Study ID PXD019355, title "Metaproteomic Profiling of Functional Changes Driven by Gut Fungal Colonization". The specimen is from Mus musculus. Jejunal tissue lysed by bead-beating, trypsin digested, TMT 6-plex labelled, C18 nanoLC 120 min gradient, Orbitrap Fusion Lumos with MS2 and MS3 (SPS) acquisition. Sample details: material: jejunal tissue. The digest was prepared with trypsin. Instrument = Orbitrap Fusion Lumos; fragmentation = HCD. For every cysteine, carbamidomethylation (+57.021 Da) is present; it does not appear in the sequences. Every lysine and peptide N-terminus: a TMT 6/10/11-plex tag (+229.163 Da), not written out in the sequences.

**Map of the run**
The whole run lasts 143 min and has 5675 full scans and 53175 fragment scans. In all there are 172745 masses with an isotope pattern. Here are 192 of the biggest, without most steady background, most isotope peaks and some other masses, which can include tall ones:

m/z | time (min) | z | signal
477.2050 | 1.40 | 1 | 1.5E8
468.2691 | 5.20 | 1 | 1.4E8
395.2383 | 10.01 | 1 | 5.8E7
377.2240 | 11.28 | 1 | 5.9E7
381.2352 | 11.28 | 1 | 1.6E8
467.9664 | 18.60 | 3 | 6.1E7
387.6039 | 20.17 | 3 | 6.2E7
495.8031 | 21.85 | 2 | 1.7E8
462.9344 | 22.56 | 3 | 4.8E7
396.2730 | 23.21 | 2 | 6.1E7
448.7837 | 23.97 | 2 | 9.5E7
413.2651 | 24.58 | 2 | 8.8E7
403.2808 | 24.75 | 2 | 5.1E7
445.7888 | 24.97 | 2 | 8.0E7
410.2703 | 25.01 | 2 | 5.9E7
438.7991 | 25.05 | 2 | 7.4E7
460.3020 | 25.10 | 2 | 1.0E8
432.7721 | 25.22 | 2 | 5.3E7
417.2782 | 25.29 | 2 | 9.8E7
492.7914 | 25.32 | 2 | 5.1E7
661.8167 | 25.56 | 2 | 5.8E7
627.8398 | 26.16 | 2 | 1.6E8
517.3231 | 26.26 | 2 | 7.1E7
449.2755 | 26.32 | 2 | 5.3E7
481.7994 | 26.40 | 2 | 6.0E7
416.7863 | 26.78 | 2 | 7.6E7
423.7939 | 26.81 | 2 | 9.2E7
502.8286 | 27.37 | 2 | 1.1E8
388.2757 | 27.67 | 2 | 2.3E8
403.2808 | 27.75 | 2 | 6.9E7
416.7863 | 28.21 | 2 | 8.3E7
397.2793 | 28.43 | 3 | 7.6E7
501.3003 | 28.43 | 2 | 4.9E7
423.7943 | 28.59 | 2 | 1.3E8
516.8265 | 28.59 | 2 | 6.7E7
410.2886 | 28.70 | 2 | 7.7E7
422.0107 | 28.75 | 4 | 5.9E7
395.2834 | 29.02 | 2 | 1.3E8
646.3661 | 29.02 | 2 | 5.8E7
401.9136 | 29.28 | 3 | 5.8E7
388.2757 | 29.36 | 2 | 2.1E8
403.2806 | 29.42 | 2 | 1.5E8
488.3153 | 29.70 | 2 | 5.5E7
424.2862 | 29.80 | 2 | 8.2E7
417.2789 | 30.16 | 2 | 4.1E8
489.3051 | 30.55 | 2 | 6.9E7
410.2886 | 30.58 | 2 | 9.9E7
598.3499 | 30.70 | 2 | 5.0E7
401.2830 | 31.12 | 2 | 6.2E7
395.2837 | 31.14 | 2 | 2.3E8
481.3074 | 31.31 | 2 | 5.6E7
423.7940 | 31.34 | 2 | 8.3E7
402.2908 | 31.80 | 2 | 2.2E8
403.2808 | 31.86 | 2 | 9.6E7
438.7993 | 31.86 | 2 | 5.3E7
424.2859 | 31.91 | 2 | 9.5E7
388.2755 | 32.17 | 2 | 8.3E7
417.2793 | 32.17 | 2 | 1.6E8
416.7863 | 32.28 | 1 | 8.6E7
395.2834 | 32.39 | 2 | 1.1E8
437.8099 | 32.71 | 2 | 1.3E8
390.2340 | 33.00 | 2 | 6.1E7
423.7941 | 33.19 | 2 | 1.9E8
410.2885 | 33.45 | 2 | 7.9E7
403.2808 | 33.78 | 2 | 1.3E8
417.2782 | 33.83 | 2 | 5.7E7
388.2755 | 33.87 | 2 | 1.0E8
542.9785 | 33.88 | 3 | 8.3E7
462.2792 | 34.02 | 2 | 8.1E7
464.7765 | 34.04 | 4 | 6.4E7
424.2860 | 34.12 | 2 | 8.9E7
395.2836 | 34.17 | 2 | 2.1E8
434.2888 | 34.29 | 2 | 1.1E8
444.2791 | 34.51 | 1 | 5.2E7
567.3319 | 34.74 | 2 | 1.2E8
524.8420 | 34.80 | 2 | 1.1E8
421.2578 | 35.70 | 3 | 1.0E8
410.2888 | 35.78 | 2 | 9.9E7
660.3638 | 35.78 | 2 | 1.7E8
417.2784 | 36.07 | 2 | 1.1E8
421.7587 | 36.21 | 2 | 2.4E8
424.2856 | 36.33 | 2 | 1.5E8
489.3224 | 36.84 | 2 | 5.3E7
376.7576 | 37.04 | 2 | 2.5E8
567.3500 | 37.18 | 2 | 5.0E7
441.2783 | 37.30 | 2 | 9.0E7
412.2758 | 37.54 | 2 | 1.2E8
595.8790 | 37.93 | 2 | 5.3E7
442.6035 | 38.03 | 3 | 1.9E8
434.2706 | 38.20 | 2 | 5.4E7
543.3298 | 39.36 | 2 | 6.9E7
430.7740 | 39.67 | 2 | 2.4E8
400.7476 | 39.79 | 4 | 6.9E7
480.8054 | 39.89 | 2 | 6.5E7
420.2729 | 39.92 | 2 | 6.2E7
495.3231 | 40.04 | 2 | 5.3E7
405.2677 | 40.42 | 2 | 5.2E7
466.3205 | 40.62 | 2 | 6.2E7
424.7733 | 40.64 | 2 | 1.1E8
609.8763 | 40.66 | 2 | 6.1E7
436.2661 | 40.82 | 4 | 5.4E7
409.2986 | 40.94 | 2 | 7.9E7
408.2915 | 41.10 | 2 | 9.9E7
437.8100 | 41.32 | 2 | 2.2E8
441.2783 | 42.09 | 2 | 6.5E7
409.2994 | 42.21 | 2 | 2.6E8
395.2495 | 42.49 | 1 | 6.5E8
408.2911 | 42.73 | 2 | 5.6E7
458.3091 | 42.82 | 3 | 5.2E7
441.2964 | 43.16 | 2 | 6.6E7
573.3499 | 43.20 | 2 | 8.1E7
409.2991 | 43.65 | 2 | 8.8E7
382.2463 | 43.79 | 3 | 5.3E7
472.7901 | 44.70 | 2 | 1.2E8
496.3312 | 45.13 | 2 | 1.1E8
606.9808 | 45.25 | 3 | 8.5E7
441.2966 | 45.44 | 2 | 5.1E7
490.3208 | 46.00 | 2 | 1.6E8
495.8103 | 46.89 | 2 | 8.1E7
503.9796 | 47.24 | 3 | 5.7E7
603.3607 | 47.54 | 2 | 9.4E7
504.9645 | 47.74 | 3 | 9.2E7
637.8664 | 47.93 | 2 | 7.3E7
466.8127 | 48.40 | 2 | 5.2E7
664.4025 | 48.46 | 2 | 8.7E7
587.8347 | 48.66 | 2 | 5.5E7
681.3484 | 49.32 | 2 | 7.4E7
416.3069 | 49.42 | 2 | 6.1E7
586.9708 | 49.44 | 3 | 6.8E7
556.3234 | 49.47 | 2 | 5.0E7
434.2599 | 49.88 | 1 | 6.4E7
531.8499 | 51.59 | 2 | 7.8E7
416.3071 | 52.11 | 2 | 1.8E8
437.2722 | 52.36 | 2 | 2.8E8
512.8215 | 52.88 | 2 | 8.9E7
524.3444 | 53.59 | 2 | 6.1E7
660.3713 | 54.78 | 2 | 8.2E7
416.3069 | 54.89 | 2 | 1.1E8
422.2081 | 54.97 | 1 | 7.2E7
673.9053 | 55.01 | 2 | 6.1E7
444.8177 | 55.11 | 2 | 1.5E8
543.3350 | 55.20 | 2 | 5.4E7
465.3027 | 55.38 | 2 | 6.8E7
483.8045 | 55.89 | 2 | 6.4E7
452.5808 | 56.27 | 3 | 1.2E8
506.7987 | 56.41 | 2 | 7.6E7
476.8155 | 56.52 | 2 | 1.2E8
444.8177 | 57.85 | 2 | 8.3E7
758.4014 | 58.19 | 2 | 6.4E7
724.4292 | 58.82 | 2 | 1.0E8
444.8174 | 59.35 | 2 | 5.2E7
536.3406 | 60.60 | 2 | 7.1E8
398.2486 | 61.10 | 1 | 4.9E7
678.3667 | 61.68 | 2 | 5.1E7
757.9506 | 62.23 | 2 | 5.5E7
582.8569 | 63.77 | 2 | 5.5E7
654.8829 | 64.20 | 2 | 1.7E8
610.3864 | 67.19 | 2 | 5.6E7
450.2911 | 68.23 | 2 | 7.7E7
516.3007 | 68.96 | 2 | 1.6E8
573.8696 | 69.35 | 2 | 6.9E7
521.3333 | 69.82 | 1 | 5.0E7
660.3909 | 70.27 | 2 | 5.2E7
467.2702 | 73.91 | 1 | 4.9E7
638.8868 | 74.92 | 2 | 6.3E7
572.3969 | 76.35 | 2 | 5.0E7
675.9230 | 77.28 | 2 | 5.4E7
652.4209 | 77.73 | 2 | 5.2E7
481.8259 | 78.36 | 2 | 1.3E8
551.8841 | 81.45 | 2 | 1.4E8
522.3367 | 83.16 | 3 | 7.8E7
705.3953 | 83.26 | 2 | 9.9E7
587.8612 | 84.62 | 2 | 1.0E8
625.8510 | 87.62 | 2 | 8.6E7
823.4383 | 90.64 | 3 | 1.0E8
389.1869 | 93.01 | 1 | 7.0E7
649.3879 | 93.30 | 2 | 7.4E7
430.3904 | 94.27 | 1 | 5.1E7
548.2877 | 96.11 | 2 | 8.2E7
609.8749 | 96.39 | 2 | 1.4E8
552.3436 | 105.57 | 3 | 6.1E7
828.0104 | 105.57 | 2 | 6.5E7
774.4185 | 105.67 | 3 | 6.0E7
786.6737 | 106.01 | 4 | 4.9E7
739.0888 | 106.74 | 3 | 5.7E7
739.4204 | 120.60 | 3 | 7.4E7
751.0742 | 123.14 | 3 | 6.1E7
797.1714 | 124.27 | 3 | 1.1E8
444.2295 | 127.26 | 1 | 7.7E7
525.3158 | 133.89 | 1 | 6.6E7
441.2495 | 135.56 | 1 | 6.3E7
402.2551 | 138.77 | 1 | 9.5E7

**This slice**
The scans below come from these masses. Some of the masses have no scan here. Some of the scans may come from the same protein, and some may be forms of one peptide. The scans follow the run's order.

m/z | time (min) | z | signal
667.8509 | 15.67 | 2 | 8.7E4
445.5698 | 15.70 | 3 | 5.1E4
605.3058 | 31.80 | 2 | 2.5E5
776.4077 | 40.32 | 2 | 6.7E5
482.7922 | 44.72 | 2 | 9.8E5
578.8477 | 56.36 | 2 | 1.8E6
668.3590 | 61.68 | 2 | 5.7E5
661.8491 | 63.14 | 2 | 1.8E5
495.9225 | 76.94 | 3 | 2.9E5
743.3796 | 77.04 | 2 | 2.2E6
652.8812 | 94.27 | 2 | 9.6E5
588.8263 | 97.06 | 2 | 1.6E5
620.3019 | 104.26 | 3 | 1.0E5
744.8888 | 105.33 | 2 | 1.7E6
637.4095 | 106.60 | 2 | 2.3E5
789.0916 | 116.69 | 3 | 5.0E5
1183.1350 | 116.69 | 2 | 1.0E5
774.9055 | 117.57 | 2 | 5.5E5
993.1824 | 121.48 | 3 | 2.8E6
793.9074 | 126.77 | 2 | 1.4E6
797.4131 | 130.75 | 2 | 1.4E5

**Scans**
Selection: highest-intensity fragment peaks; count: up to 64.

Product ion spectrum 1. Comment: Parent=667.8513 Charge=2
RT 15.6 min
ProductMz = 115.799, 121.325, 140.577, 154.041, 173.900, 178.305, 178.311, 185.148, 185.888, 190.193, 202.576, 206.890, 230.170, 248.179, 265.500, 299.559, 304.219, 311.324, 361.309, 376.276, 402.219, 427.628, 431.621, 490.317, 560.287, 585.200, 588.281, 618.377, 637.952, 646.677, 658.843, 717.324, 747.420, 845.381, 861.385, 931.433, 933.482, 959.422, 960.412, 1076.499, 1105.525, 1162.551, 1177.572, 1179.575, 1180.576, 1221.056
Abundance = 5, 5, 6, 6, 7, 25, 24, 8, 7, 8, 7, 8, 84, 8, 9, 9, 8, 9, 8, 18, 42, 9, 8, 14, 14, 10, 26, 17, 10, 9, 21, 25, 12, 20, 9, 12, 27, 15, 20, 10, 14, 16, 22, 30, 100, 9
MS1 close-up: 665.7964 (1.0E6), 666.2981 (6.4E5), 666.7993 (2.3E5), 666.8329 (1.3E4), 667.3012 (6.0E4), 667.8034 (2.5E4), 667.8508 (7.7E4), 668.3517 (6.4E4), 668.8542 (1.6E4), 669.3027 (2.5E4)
Interpretation: GDGEEQNK - very high, 98%
From: 14-3-3 protein epsilon (Ywhae, P62259)
Peak annotations: 230.170: whole tag, 376.276: y1, 402.219: b2, 490.317: y2, 560.287: a4, 588.281: b4, 618.377: y3, 658.843: parent-H2O^2, 717.324: b5, 747.420: y4, 845.381: b6, 931.433: a7, 933.482: y6, 959.422: b7

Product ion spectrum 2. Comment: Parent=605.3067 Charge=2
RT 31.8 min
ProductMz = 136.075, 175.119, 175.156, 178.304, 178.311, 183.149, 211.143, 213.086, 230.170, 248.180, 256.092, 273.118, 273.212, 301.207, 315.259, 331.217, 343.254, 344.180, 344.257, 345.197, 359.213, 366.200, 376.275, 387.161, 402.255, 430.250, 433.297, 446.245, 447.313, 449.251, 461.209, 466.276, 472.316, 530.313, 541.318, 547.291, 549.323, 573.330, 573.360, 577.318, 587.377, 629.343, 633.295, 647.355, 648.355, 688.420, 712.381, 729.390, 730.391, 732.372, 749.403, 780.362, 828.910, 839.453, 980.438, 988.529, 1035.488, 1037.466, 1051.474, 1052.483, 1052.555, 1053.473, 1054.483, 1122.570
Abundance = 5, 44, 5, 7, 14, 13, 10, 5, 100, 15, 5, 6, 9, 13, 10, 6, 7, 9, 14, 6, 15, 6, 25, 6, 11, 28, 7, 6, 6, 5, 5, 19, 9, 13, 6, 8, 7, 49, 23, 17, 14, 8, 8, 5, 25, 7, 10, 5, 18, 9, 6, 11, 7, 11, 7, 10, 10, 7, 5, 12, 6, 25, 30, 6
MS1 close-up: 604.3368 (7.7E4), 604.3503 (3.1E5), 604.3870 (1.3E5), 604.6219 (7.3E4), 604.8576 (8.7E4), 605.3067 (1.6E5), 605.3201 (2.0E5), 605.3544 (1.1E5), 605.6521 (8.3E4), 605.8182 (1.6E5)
Interpretation: AEFATGNDR - very high, 99%
From: 14-3-3 protein epsilon (Ywhae, P62259)
Peak annotations: 175.119: y1, 230.170: whole tag, 273.118: y2-NH3, 273.212: a1, 301.207: b1, 387.161: y3-NH3, 402.255: a2, 430.250: b2, 461.209: y4, 549.323: a3, 577.318: b3, 633.295: y6, 648.355: b4, 749.403: b5, 780.362: y7, 1035.488: b8

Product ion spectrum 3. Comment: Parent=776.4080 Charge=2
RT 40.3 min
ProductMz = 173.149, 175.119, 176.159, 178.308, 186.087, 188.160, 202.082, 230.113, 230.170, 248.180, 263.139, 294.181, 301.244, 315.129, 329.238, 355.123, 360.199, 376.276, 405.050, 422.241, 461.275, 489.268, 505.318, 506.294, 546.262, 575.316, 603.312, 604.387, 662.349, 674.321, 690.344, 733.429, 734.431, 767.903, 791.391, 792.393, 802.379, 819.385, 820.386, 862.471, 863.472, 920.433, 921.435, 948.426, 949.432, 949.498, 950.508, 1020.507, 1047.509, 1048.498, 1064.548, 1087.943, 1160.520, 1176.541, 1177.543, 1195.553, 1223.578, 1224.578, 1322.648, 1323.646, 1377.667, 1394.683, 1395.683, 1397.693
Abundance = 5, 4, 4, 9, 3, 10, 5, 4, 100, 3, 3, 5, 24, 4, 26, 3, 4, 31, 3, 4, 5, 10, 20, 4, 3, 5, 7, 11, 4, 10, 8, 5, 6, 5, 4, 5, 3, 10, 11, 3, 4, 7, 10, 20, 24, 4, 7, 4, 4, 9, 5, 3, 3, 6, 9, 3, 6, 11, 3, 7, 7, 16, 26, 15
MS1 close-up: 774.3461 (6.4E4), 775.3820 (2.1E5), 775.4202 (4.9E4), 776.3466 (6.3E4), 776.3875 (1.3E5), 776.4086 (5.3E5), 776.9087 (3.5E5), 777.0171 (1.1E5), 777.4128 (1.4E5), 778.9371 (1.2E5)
Interpretation: VCNSEEVEK - very high, 99%
From: D-beta-hydroxybutyrate dehydrogenase, mitochondrial (Bdh1, Q80XN0)
Peak annotations: 230.170: whole tag, 301.244: a1, 329.238: b1, 376.276: y1, 461.275: a2, 489.268: b2, 505.318: y2, 575.316: a3, 603.312: b3, 604.387: y3, 662.349: a4, 690.344: b4, 733.429: y4, 791.391: a5, 819.385: b5, 862.471: y5, 920.433: a6, 948.426: b6, 949.498: y6, 1176.541: b8, 1223.578: y8

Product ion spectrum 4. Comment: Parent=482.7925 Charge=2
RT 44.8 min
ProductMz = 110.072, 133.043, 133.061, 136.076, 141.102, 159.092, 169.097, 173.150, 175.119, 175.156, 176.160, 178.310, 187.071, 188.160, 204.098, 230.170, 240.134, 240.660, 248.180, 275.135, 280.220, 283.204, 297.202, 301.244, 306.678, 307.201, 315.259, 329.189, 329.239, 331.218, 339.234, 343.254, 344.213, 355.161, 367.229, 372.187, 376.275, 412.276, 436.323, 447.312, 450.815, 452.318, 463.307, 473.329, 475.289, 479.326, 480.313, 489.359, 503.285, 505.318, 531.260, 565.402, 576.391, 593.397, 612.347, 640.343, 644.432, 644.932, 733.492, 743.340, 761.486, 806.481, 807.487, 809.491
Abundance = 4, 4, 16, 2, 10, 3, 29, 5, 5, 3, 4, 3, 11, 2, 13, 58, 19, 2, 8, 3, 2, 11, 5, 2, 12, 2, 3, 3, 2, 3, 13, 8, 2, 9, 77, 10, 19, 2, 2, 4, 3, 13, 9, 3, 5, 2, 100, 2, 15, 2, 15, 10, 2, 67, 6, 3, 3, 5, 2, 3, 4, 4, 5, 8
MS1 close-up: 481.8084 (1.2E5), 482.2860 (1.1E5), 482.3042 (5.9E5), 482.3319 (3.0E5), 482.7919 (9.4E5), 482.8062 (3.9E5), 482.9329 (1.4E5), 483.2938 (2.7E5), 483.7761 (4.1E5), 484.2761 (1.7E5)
Interpretation: HLIPAAN - very high, 99%
From: 14-3-3 protein epsilon (Ywhae, P62259)
Peak annotations: 110.072: H immonium, 133.061: y1, 141.102: internal-PA-CO, 169.097: internal-PA, 187.071: y2-NH3, 204.098: y2, 230.170: whole tag, 240.134: internal-PAA, 275.135: y3, 339.234: a1, 355.161: y4-NH3, 367.229: b1, 372.187: y4, 452.318: a2, 480.313: b2, 565.402: a3, 593.397: b3, 733.492: a5, 761.486: b5

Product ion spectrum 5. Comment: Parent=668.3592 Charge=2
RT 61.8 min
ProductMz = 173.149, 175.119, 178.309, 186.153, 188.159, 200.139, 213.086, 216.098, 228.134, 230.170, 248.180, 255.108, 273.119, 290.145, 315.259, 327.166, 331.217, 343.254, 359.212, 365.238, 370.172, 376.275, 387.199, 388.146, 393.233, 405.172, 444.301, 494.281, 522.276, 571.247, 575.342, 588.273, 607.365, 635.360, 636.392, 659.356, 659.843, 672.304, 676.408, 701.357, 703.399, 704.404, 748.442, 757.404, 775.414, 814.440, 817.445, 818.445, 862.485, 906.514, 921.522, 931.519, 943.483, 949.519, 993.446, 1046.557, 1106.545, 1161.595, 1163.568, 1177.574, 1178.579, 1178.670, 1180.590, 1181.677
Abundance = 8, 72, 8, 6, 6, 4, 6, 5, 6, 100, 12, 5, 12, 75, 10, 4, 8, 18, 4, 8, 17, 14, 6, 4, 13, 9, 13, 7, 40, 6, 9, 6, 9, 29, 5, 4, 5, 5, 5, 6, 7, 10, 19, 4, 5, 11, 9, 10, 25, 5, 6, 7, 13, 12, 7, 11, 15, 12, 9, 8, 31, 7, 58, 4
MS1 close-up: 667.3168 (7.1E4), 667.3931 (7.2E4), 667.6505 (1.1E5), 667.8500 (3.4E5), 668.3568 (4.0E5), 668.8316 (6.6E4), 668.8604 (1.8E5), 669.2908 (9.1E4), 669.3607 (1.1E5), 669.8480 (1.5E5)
Interpretation: YEILNSPDR - very high, 99%
From: 14-3-3 protein epsilon (Ywhae, P62259)
Peak annotations: 175.119: y1, 200.139: internal-LN-CO, 213.086: internal-PD, 228.134: internal-LN, 230.170: whole tag, 273.119: y2-NH3, 290.145: y2, 365.238: a1, 370.172: y3-NH3, 387.199: y3, 393.233: b1, 494.281: a2, 522.276: b2, 571.247: y5-NH3, 588.273: y5, 607.365: a3, 635.360: b3, 659.356: parent-H2O^2, 659.843: parent-NH3^2, 701.357: y6, 748.442: b4, 814.440: y7, 862.485: b5, 921.522: a6, 943.483: y8, 949.519: b6, 1161.595: b8

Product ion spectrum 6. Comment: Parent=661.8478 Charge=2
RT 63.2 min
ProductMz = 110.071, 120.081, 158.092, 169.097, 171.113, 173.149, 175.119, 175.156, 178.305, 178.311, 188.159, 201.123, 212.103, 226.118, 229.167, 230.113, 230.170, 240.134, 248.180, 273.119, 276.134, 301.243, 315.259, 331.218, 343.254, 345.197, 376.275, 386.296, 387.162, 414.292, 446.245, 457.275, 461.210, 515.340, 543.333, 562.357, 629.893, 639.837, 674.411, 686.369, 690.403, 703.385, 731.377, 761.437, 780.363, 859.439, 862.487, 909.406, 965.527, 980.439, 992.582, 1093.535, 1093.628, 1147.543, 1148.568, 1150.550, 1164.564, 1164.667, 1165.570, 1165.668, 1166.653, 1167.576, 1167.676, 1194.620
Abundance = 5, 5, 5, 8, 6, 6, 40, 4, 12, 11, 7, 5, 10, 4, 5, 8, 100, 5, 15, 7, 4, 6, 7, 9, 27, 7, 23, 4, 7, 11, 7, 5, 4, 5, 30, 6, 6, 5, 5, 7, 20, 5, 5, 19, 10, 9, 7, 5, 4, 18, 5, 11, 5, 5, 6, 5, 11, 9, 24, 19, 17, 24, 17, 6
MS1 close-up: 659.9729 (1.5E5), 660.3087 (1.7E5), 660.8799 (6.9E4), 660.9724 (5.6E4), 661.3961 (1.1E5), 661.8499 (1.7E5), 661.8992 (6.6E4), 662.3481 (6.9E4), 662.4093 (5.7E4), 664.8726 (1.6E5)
Relative to scan 2, the neutral mass is about 113.08 Da heavier. Shared peaks include that scan's y1, y4 and y7. Moved by the same mass: that scan's b1 to 414.292 (b2 here), b2 to 543.333 (b3 here), b3 to 690.403 (b4 here), b4 to 761.437 (b5 here), b5 to 862.487 (b6 here).
Interpretation: LAEFATGNDR - very high, 99%
From: 14-3-3 protein epsilon (Ywhae, P62259)
Peak annotations: 120.081: F immonium, 158.092: y1-NH3, 175.119: y1, 212.103: internal-ATG-H2O, 230.113: internal-ATG, 230.170: whole tag, 273.119: y2-NH3, 315.259: a1, 343.254: b1, 386.296: a2, 387.162: y3-NH3, 414.292: b2, 461.210: y4, 515.340: a3, 543.333: b3, 690.403: b4, 761.437: b5, 780.363: y7, 862.487: b6, 909.406: y8, 980.439: y9, 1148.568: b9

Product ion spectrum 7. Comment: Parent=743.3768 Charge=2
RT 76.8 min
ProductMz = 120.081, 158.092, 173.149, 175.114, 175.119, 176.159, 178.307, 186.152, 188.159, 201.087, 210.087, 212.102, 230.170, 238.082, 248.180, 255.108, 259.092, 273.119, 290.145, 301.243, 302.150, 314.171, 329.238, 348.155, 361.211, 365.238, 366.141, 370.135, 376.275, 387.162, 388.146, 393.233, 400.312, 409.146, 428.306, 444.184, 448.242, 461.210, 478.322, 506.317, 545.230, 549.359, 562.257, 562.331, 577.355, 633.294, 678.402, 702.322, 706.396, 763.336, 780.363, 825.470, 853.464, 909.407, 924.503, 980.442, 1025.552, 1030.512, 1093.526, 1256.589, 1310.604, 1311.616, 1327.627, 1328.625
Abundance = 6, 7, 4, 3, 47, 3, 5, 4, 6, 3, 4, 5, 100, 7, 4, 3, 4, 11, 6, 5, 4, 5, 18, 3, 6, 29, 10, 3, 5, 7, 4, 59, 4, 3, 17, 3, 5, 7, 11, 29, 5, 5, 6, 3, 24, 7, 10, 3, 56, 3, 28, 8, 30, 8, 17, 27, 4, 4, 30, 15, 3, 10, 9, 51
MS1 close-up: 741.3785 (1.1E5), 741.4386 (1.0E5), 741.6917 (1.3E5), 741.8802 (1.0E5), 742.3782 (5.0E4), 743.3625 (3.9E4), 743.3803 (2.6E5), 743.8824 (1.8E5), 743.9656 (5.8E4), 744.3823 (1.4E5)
Compared with scan 6, the neutral mass is about 163.06 Da heavier. Shared peaks include that scan's y1, y4, y7, y8 and y9. Shifted by that mass: that scan's b1 to 506.317 (b2 here), b2 to 577.355 (b3 here), b3 to 706.396 (b4 here), b4 to 853.464 (b5 here), b5 to 924.503 (b6 here).
Interpretation: YLAEFATGNDR - very high, 99%
From: 14-3-3 protein epsilon (Ywhae, P62259)
Peak annotations: 120.081: F immonium, 158.092: y1-NH3, 175.119: y1, 201.087: internal-AE, 230.170: whole tag, 273.119: y2-NH3, 290.145: y2, 314.171: internal-LAE, 348.155: internal-AEF, 365.238: a1, 387.162: y3-NH3, 388.146: internal-TGND, 393.233: b1, 444.184: y4-NH3, 461.210: y4, 478.322: a2, 506.317: b2, 545.230: y5-NH3, 549.359: a3, 562.257: y5, 577.355: b3, 633.294: y6, 678.402: a4, 706.396: b4, 763.336: y7-NH3, 780.363: y7, 825.470: a5, 853.464: b5, 909.407: y8, 924.503: b6, 980.442: y9, 1025.552: b7, 1093.526: y10

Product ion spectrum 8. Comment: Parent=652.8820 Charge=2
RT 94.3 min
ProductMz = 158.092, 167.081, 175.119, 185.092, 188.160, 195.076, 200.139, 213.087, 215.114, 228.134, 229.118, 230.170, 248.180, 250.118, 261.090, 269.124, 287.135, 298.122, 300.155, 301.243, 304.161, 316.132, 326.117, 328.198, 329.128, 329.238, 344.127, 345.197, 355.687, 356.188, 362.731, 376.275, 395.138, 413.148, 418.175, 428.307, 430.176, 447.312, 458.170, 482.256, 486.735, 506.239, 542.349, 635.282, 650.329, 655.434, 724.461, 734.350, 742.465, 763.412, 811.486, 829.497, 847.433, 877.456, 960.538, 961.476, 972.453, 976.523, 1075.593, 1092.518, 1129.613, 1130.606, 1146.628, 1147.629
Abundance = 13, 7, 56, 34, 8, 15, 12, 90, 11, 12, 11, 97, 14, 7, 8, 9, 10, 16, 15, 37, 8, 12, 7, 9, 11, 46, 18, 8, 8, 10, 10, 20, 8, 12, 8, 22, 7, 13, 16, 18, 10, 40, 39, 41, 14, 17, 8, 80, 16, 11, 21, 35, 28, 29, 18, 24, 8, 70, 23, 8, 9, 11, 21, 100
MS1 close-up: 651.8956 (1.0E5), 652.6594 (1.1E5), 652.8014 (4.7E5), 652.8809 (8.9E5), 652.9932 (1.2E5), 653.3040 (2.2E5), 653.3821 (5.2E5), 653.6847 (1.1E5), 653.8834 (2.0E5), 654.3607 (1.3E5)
Interpretation: VVNISSMLGR - very high, 99%
From: D-beta-hydroxybutyrate dehydrogenase, mitochondrial (Bdh1, Q80XN0)
Peak annotations: 158.092: y1-NH3, 175.119: y1, 215.114: y2-NH3, 230.170: whole tag, 301.243: a1, 328.198: y3-NH3, 329.238: b1, 428.307: b2, 542.349: b3, 650.329: y6, 655.434: b4, 724.461: b5-H2O, 742.465: b5, 763.412: y7, 811.486: b6-H2O, 829.497: b6, 877.456: y8, 960.538: b7, 976.523: y9

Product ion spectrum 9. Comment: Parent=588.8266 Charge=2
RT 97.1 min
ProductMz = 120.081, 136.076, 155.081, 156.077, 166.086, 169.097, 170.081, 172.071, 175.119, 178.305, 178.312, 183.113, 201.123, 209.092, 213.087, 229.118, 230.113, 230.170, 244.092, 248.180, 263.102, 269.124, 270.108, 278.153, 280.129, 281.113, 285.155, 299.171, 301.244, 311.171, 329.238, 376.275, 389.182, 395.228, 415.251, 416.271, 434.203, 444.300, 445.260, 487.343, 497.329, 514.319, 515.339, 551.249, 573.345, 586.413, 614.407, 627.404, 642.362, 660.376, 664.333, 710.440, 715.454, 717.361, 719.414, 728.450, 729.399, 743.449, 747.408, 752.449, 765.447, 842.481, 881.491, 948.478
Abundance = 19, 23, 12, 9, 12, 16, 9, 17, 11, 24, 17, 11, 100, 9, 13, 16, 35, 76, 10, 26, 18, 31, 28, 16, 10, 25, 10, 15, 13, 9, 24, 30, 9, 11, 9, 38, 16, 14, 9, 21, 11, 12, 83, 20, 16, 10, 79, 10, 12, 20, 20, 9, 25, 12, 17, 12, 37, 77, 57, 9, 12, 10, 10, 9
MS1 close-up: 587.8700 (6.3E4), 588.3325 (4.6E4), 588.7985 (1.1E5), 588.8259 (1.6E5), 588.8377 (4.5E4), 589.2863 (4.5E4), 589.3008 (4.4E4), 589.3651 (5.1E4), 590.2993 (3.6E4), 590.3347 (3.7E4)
Interpretation: VSVVEPGNF - very high, 99%
From: D-beta-hydroxybutyrate dehydrogenase, mitochondrial (Bdh1, Q80XN0)
Peak annotations: 120.081: F immonium, 166.086: y1, 230.170: whole tag, 263.102: y2-NH3, 269.124: internal-PGN, 280.129: y2, 301.244: a1, 329.238: b1, 416.271: b2, 434.203: y4, 487.343: a3, 497.329: b3-H2O, 515.339: b3, 586.413: a4, 614.407: b4, 715.454: a5, 743.449: b5

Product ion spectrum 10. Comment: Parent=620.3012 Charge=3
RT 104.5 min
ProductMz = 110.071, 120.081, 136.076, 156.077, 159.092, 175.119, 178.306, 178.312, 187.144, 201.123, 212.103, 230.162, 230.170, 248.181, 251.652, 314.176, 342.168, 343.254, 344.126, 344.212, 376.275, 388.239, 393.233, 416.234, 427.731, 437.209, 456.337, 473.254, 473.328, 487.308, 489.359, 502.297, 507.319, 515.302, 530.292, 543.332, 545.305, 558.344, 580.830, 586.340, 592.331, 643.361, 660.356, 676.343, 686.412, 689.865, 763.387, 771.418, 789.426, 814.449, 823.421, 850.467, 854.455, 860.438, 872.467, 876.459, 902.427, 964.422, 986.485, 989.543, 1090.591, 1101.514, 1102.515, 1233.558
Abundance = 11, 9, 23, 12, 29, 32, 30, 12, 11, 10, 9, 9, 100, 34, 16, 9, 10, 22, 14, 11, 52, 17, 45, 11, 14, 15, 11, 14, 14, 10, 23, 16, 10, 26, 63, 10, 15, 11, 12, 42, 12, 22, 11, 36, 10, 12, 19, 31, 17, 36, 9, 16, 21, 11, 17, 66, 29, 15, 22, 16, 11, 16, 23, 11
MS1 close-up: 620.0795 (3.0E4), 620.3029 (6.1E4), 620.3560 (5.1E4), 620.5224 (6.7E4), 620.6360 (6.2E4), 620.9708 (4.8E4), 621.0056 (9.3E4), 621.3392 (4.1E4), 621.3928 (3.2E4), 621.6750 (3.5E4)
Interpretation: YHPMDYYWWLR - very high, 99%
From: D-beta-hydroxybutyrate dehydrogenase, mitochondrial (Bdh1, Q80XN0)
Peak annotations: 110.071: H immonium, 136.076: Y immonium, 159.092: W immonium, 175.119: y1, 230.170: whole tag, 314.176: b3^2, 344.126: internal-PMD, 393.233: b1, 437.209: b5^2, 502.297: a2, 530.292: b2, 660.356: y4, 823.421: y5, 986.485: y6, 1101.514: y7

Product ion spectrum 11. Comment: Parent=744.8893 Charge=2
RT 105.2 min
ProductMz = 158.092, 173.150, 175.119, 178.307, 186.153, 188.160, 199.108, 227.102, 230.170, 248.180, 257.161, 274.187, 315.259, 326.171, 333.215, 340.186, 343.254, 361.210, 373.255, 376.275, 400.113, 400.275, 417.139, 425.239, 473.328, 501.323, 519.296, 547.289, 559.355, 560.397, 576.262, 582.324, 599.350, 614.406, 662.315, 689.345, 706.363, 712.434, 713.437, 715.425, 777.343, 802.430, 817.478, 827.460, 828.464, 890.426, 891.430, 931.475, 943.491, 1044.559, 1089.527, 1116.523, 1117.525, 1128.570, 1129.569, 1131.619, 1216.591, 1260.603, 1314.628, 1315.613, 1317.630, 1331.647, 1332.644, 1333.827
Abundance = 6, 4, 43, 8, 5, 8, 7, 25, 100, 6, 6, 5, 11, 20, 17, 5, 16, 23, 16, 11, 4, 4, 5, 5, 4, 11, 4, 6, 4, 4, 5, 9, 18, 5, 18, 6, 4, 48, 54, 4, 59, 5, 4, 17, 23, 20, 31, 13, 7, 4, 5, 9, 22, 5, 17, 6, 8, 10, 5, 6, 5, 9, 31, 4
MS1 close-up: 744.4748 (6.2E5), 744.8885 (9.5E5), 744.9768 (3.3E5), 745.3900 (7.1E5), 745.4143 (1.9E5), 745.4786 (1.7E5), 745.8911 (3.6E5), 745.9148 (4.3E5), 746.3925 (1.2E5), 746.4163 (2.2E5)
Interpretation: MWDDLPEVVR - very high, 99%
From: D-beta-hydroxybutyrate dehydrogenase, mitochondrial (Bdh1, Q80XN0)
Peak annotations: 158.092: y1-NH3, 175.119: y1, 230.170: whole tag, 257.161: y2-NH3, 274.187: y2, 326.171: internal-DLP, 333.215: a1, 340.186: internal-LPE, 361.210: b1, 373.255: y3, 417.139: internal-WDD, 425.239: internal-PEVV, 519.296: a2, 547.289: b2, 582.324: y5-NH3, 599.350: y5, 662.315: b3, 712.434: y6, 777.343: b4, 827.460: y7, 890.426: b5, 1116.523: b7, 1128.570: y9

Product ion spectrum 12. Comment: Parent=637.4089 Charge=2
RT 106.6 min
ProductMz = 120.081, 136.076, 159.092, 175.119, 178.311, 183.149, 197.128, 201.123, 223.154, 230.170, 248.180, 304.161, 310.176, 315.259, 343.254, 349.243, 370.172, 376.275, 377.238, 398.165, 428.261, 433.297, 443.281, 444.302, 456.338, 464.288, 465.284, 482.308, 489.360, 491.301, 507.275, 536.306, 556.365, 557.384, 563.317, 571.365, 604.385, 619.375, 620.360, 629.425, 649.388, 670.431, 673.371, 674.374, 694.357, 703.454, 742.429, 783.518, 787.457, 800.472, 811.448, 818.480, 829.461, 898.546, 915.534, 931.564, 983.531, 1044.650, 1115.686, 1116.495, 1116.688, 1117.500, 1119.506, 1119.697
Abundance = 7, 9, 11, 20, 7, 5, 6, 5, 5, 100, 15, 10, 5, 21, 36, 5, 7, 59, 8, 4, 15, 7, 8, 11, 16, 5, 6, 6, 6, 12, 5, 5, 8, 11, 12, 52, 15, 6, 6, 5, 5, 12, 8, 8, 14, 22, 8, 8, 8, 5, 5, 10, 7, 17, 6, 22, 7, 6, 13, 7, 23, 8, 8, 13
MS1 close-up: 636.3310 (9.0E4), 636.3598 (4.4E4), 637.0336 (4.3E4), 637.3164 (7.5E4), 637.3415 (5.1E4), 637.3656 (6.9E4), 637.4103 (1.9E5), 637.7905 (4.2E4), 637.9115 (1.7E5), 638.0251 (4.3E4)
Interpretation: ILDVLDK - very high, 99%
From: 14-3-3 protein epsilon (Ywhae, P62259) (or a close relative)
Peak annotations: 230.170: whole tag, 315.259: a1, 343.254: b1, 376.275: y1, 456.338: b2, 491.301: y2, 571.365: b3, 604.385: y3, 670.431: b4, 703.454: y4, 783.518: b5, 800.472: y5-H2O, 818.480: y5, 898.546: b6, 931.564: y6

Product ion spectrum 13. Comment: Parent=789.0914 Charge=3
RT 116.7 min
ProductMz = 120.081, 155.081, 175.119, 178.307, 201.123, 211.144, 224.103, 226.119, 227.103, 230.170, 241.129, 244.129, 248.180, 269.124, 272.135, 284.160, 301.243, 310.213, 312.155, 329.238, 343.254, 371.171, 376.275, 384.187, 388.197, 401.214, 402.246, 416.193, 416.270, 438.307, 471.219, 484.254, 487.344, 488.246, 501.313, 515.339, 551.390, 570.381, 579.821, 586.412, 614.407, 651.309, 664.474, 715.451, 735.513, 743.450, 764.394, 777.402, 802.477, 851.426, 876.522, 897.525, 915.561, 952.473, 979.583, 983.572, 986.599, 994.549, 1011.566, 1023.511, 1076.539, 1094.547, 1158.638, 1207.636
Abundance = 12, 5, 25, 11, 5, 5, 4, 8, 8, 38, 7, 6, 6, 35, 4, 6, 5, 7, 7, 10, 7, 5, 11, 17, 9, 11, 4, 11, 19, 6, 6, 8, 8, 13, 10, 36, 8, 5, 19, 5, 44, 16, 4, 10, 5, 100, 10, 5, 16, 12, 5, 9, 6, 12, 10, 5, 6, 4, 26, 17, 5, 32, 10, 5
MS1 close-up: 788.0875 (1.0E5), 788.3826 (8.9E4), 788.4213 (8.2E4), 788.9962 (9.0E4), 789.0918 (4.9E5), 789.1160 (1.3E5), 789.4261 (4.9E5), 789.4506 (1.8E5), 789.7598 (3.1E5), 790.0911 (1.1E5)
Against scan 9, this peptide measures about 1188.61 Da heavier. Recurring here: that scan's b1, b2, b3, b4 and b5.
Interpretation: VSVVEPGNFIAATSLYSPER - very high, 99%
From: D-beta-hydroxybutyrate dehydrogenase, mitochondrial (Bdh1, Q80XN0)
Peak annotations: 120.081: F immonium, 155.081: internal-PG, 175.119: y1, 201.123: internal-SL, 226.119: internal-AAT-H2O, 227.103: internal-EP, 230.170: whole tag, 244.129: internal-AAT, 269.124: internal-PGN, 301.243: a1, 329.238: b1, 384.187: y3-NH3, 401.214: y3, 416.193: internal-PGNF, 416.270: b2, 471.219: y4-NH3, 487.344: a3, 488.246: y4, 515.339: b3, 586.412: a4, 614.407: b4, 651.309: y5, 715.451: a5, 743.450: b5, 764.394: y6, 851.426: y7, 897.525: b7, 952.473: y8, 983.572: a8, 994.549: b8-NH3, 1011.566: b8, 1023.511: y9, 1076.539: y10-H2O, 1094.547: y10, 1158.638: b9, 1207.636: y11

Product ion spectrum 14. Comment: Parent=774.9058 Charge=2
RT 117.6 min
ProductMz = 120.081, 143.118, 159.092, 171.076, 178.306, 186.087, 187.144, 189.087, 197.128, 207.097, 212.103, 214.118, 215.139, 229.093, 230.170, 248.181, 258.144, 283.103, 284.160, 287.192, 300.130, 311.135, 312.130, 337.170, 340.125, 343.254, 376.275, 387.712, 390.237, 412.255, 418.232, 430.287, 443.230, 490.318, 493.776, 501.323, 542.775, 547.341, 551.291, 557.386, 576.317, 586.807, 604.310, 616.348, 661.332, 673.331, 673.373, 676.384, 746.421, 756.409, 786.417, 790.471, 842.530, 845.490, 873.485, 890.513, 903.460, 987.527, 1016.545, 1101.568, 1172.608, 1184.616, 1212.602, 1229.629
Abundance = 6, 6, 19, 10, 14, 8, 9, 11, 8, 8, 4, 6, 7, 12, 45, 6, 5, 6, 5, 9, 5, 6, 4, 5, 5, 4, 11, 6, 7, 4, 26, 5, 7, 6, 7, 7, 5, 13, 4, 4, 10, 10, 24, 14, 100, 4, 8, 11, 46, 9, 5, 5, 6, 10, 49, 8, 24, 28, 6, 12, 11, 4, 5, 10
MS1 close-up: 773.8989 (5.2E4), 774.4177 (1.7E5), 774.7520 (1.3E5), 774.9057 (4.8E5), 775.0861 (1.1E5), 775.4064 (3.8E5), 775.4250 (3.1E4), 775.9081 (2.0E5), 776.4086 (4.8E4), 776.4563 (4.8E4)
Interpretation: GMWGLVNNAGIST - very high, 99%
From: D-beta-hydroxybutyrate dehydrogenase, mitochondrial (Bdh1, Q80XN0)
Peak annotations: 159.092: W immonium, 186.087: internal-NA, 189.087: y2-H2O, 207.097: y2, 214.118: internal-VN, 229.093: internal-NN, 230.170: whole tag, 258.144: internal-GIS, 287.192: b1, 300.130: internal-NNA, 390.237: a2, 418.232: b2, 576.317: a3, 604.310: b3, 661.332: b4, 756.409: b5-H2O, 845.490: a6, 873.485: b6, 987.527: b7, 1101.568: b8, 1172.608: b9, 1212.602: b10-NH3, 1229.629: b10

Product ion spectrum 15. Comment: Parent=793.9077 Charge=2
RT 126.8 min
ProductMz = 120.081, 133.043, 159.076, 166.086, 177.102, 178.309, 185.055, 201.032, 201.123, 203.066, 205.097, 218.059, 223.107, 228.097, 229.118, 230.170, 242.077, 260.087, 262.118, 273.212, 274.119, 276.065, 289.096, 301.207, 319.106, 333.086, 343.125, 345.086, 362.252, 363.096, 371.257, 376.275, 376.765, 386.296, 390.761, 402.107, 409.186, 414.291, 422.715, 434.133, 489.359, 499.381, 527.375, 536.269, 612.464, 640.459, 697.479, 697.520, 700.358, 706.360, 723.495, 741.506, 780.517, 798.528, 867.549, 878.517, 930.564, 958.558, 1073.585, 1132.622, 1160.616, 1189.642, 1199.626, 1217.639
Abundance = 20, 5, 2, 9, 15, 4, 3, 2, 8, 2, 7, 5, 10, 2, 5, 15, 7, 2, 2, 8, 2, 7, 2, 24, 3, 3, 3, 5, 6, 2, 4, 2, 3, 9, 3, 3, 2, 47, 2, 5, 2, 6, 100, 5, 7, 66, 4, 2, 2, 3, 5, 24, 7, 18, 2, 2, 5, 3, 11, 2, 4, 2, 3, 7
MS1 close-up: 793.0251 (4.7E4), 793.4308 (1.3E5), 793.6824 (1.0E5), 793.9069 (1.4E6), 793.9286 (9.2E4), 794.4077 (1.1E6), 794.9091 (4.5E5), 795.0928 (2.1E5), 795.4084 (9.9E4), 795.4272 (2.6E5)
Interpretation: AILITGCDSGFGF - very high, 99%
From: D-beta-hydroxybutyrate dehydrogenase, mitochondrial (Bdh1, Q80XN0)
Peak annotations: 120.081: F immonium, 133.043: C(cam) immonium, 159.076: internal-TG, 166.086: y1, 185.055: internal-DS-H2O, 203.066: internal-DS, 205.097: y2-H2O, 218.059: internal-GC, 223.107: y2, 230.170: whole tag, 242.077: internal-DSG-H2O, 260.087: internal-DSG, 262.118: internal-GFG, 273.212: a1, 276.065: internal-CD, 301.207: b1, 319.106: internal-TGC, 333.086: internal-GCD, 345.086: internal-CDS-H2O, 363.096: internal-CDS, 386.296: a2, 409.186: y4-H2O, 414.291: b2, 434.133: internal-TGCD, 499.381: a3, 527.375: b3, 612.464: a4, 640.459: b4, 723.495: b5-H2O, 741.506: b5, 780.517: b6-H2O, 798.528: b6, 930.564: a7, 958.558: b7, 1073.585: b8, 1132.622: a9, 1160.616: b9, 1189.642: a10, 1199.626: b10-H2O, 1217.639: b10

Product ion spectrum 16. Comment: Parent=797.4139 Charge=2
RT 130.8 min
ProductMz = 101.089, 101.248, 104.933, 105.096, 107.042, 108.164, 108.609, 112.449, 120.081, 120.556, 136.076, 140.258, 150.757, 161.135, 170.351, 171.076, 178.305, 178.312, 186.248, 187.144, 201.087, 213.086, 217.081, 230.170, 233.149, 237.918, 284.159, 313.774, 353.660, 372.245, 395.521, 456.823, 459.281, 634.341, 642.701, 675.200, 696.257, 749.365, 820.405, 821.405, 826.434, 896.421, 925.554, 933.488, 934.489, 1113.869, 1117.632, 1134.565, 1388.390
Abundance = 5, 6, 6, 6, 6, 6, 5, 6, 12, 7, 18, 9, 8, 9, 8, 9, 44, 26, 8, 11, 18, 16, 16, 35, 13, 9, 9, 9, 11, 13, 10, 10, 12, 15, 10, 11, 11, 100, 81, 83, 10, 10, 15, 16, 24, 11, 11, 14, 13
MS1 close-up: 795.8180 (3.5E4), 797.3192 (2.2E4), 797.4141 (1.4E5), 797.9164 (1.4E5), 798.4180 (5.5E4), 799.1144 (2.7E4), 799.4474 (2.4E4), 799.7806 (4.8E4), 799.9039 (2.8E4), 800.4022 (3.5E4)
Interpretation: AAFDDAIAELDTL - very high, 99%
From: 14-3-3 protein epsilon (Ywhae, P62259)
Peak annotations: 120.081: F immonium, 230.170: whole tag, 233.149: y2, 372.245: b2, 634.341: b4, 749.365: b5, 820.405: b6, 821.405: b6 iso1, 933.488: b7

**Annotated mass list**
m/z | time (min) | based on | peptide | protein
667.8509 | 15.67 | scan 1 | GDGEEQNK | Ywhae
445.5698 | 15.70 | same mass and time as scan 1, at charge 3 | GDGEEQNK | Ywhae
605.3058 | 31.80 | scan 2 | AEFATGNDR | Ywhae
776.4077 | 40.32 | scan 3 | VCNSEEVEK | Bdh1
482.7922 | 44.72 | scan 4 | HLIPAAN | Ywhae
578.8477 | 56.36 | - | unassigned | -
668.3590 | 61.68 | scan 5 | YEILNSPDR | Ywhae
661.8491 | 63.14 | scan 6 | LAEFATGNDR | Ywhae
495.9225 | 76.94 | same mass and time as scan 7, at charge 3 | YLAEFATGNDR | Ywhae
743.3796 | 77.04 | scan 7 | YLAEFATGNDR | Ywhae
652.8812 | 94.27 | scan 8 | VVNISSMLGR | Bdh1
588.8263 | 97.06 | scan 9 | VSVVEPGNF | Bdh1
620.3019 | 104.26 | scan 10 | YHPMDYYWWLR | Bdh1
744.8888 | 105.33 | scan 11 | MWDDLPEVVR | Bdh1
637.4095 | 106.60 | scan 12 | ILDVLDK | Ywhae (or a close relative)
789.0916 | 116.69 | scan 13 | VSVVEPGNFIAATSLYSPER | Bdh1
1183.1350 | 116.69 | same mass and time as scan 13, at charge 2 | VSVVEPGNFIAATSLYSPER | Bdh1
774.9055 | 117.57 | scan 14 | GMWGLVNNAGIST | Bdh1
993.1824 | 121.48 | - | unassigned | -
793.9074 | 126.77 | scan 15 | AILITGCDSGFGF | Bdh1
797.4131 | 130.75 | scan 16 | AAFDDAIAELDTL | Ywhae

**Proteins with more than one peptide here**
- Scans 1, 2, 4, 5, 6, 7, 12 and 16: 8 peptides of 14-3-3 protein epsilon (Ywhae, P62259). These scans cover residues 100-113, 131-141, 182-190, 197-209 and 237-244 of its 255 residues. 1 of the peptides could also come from a close relative.
- Scans 3, 8, 9, 10, 11, 13, 14 and 15: 8 peptides of D-beta-hydroxybutyrate dehydrogenase, mitochondrial (Bdh1, Q80XN0). These scans cover residues 57-69, 114-122, 137-149, 190-199, 233-252, 260-269 and 315-325 of its 343 residues.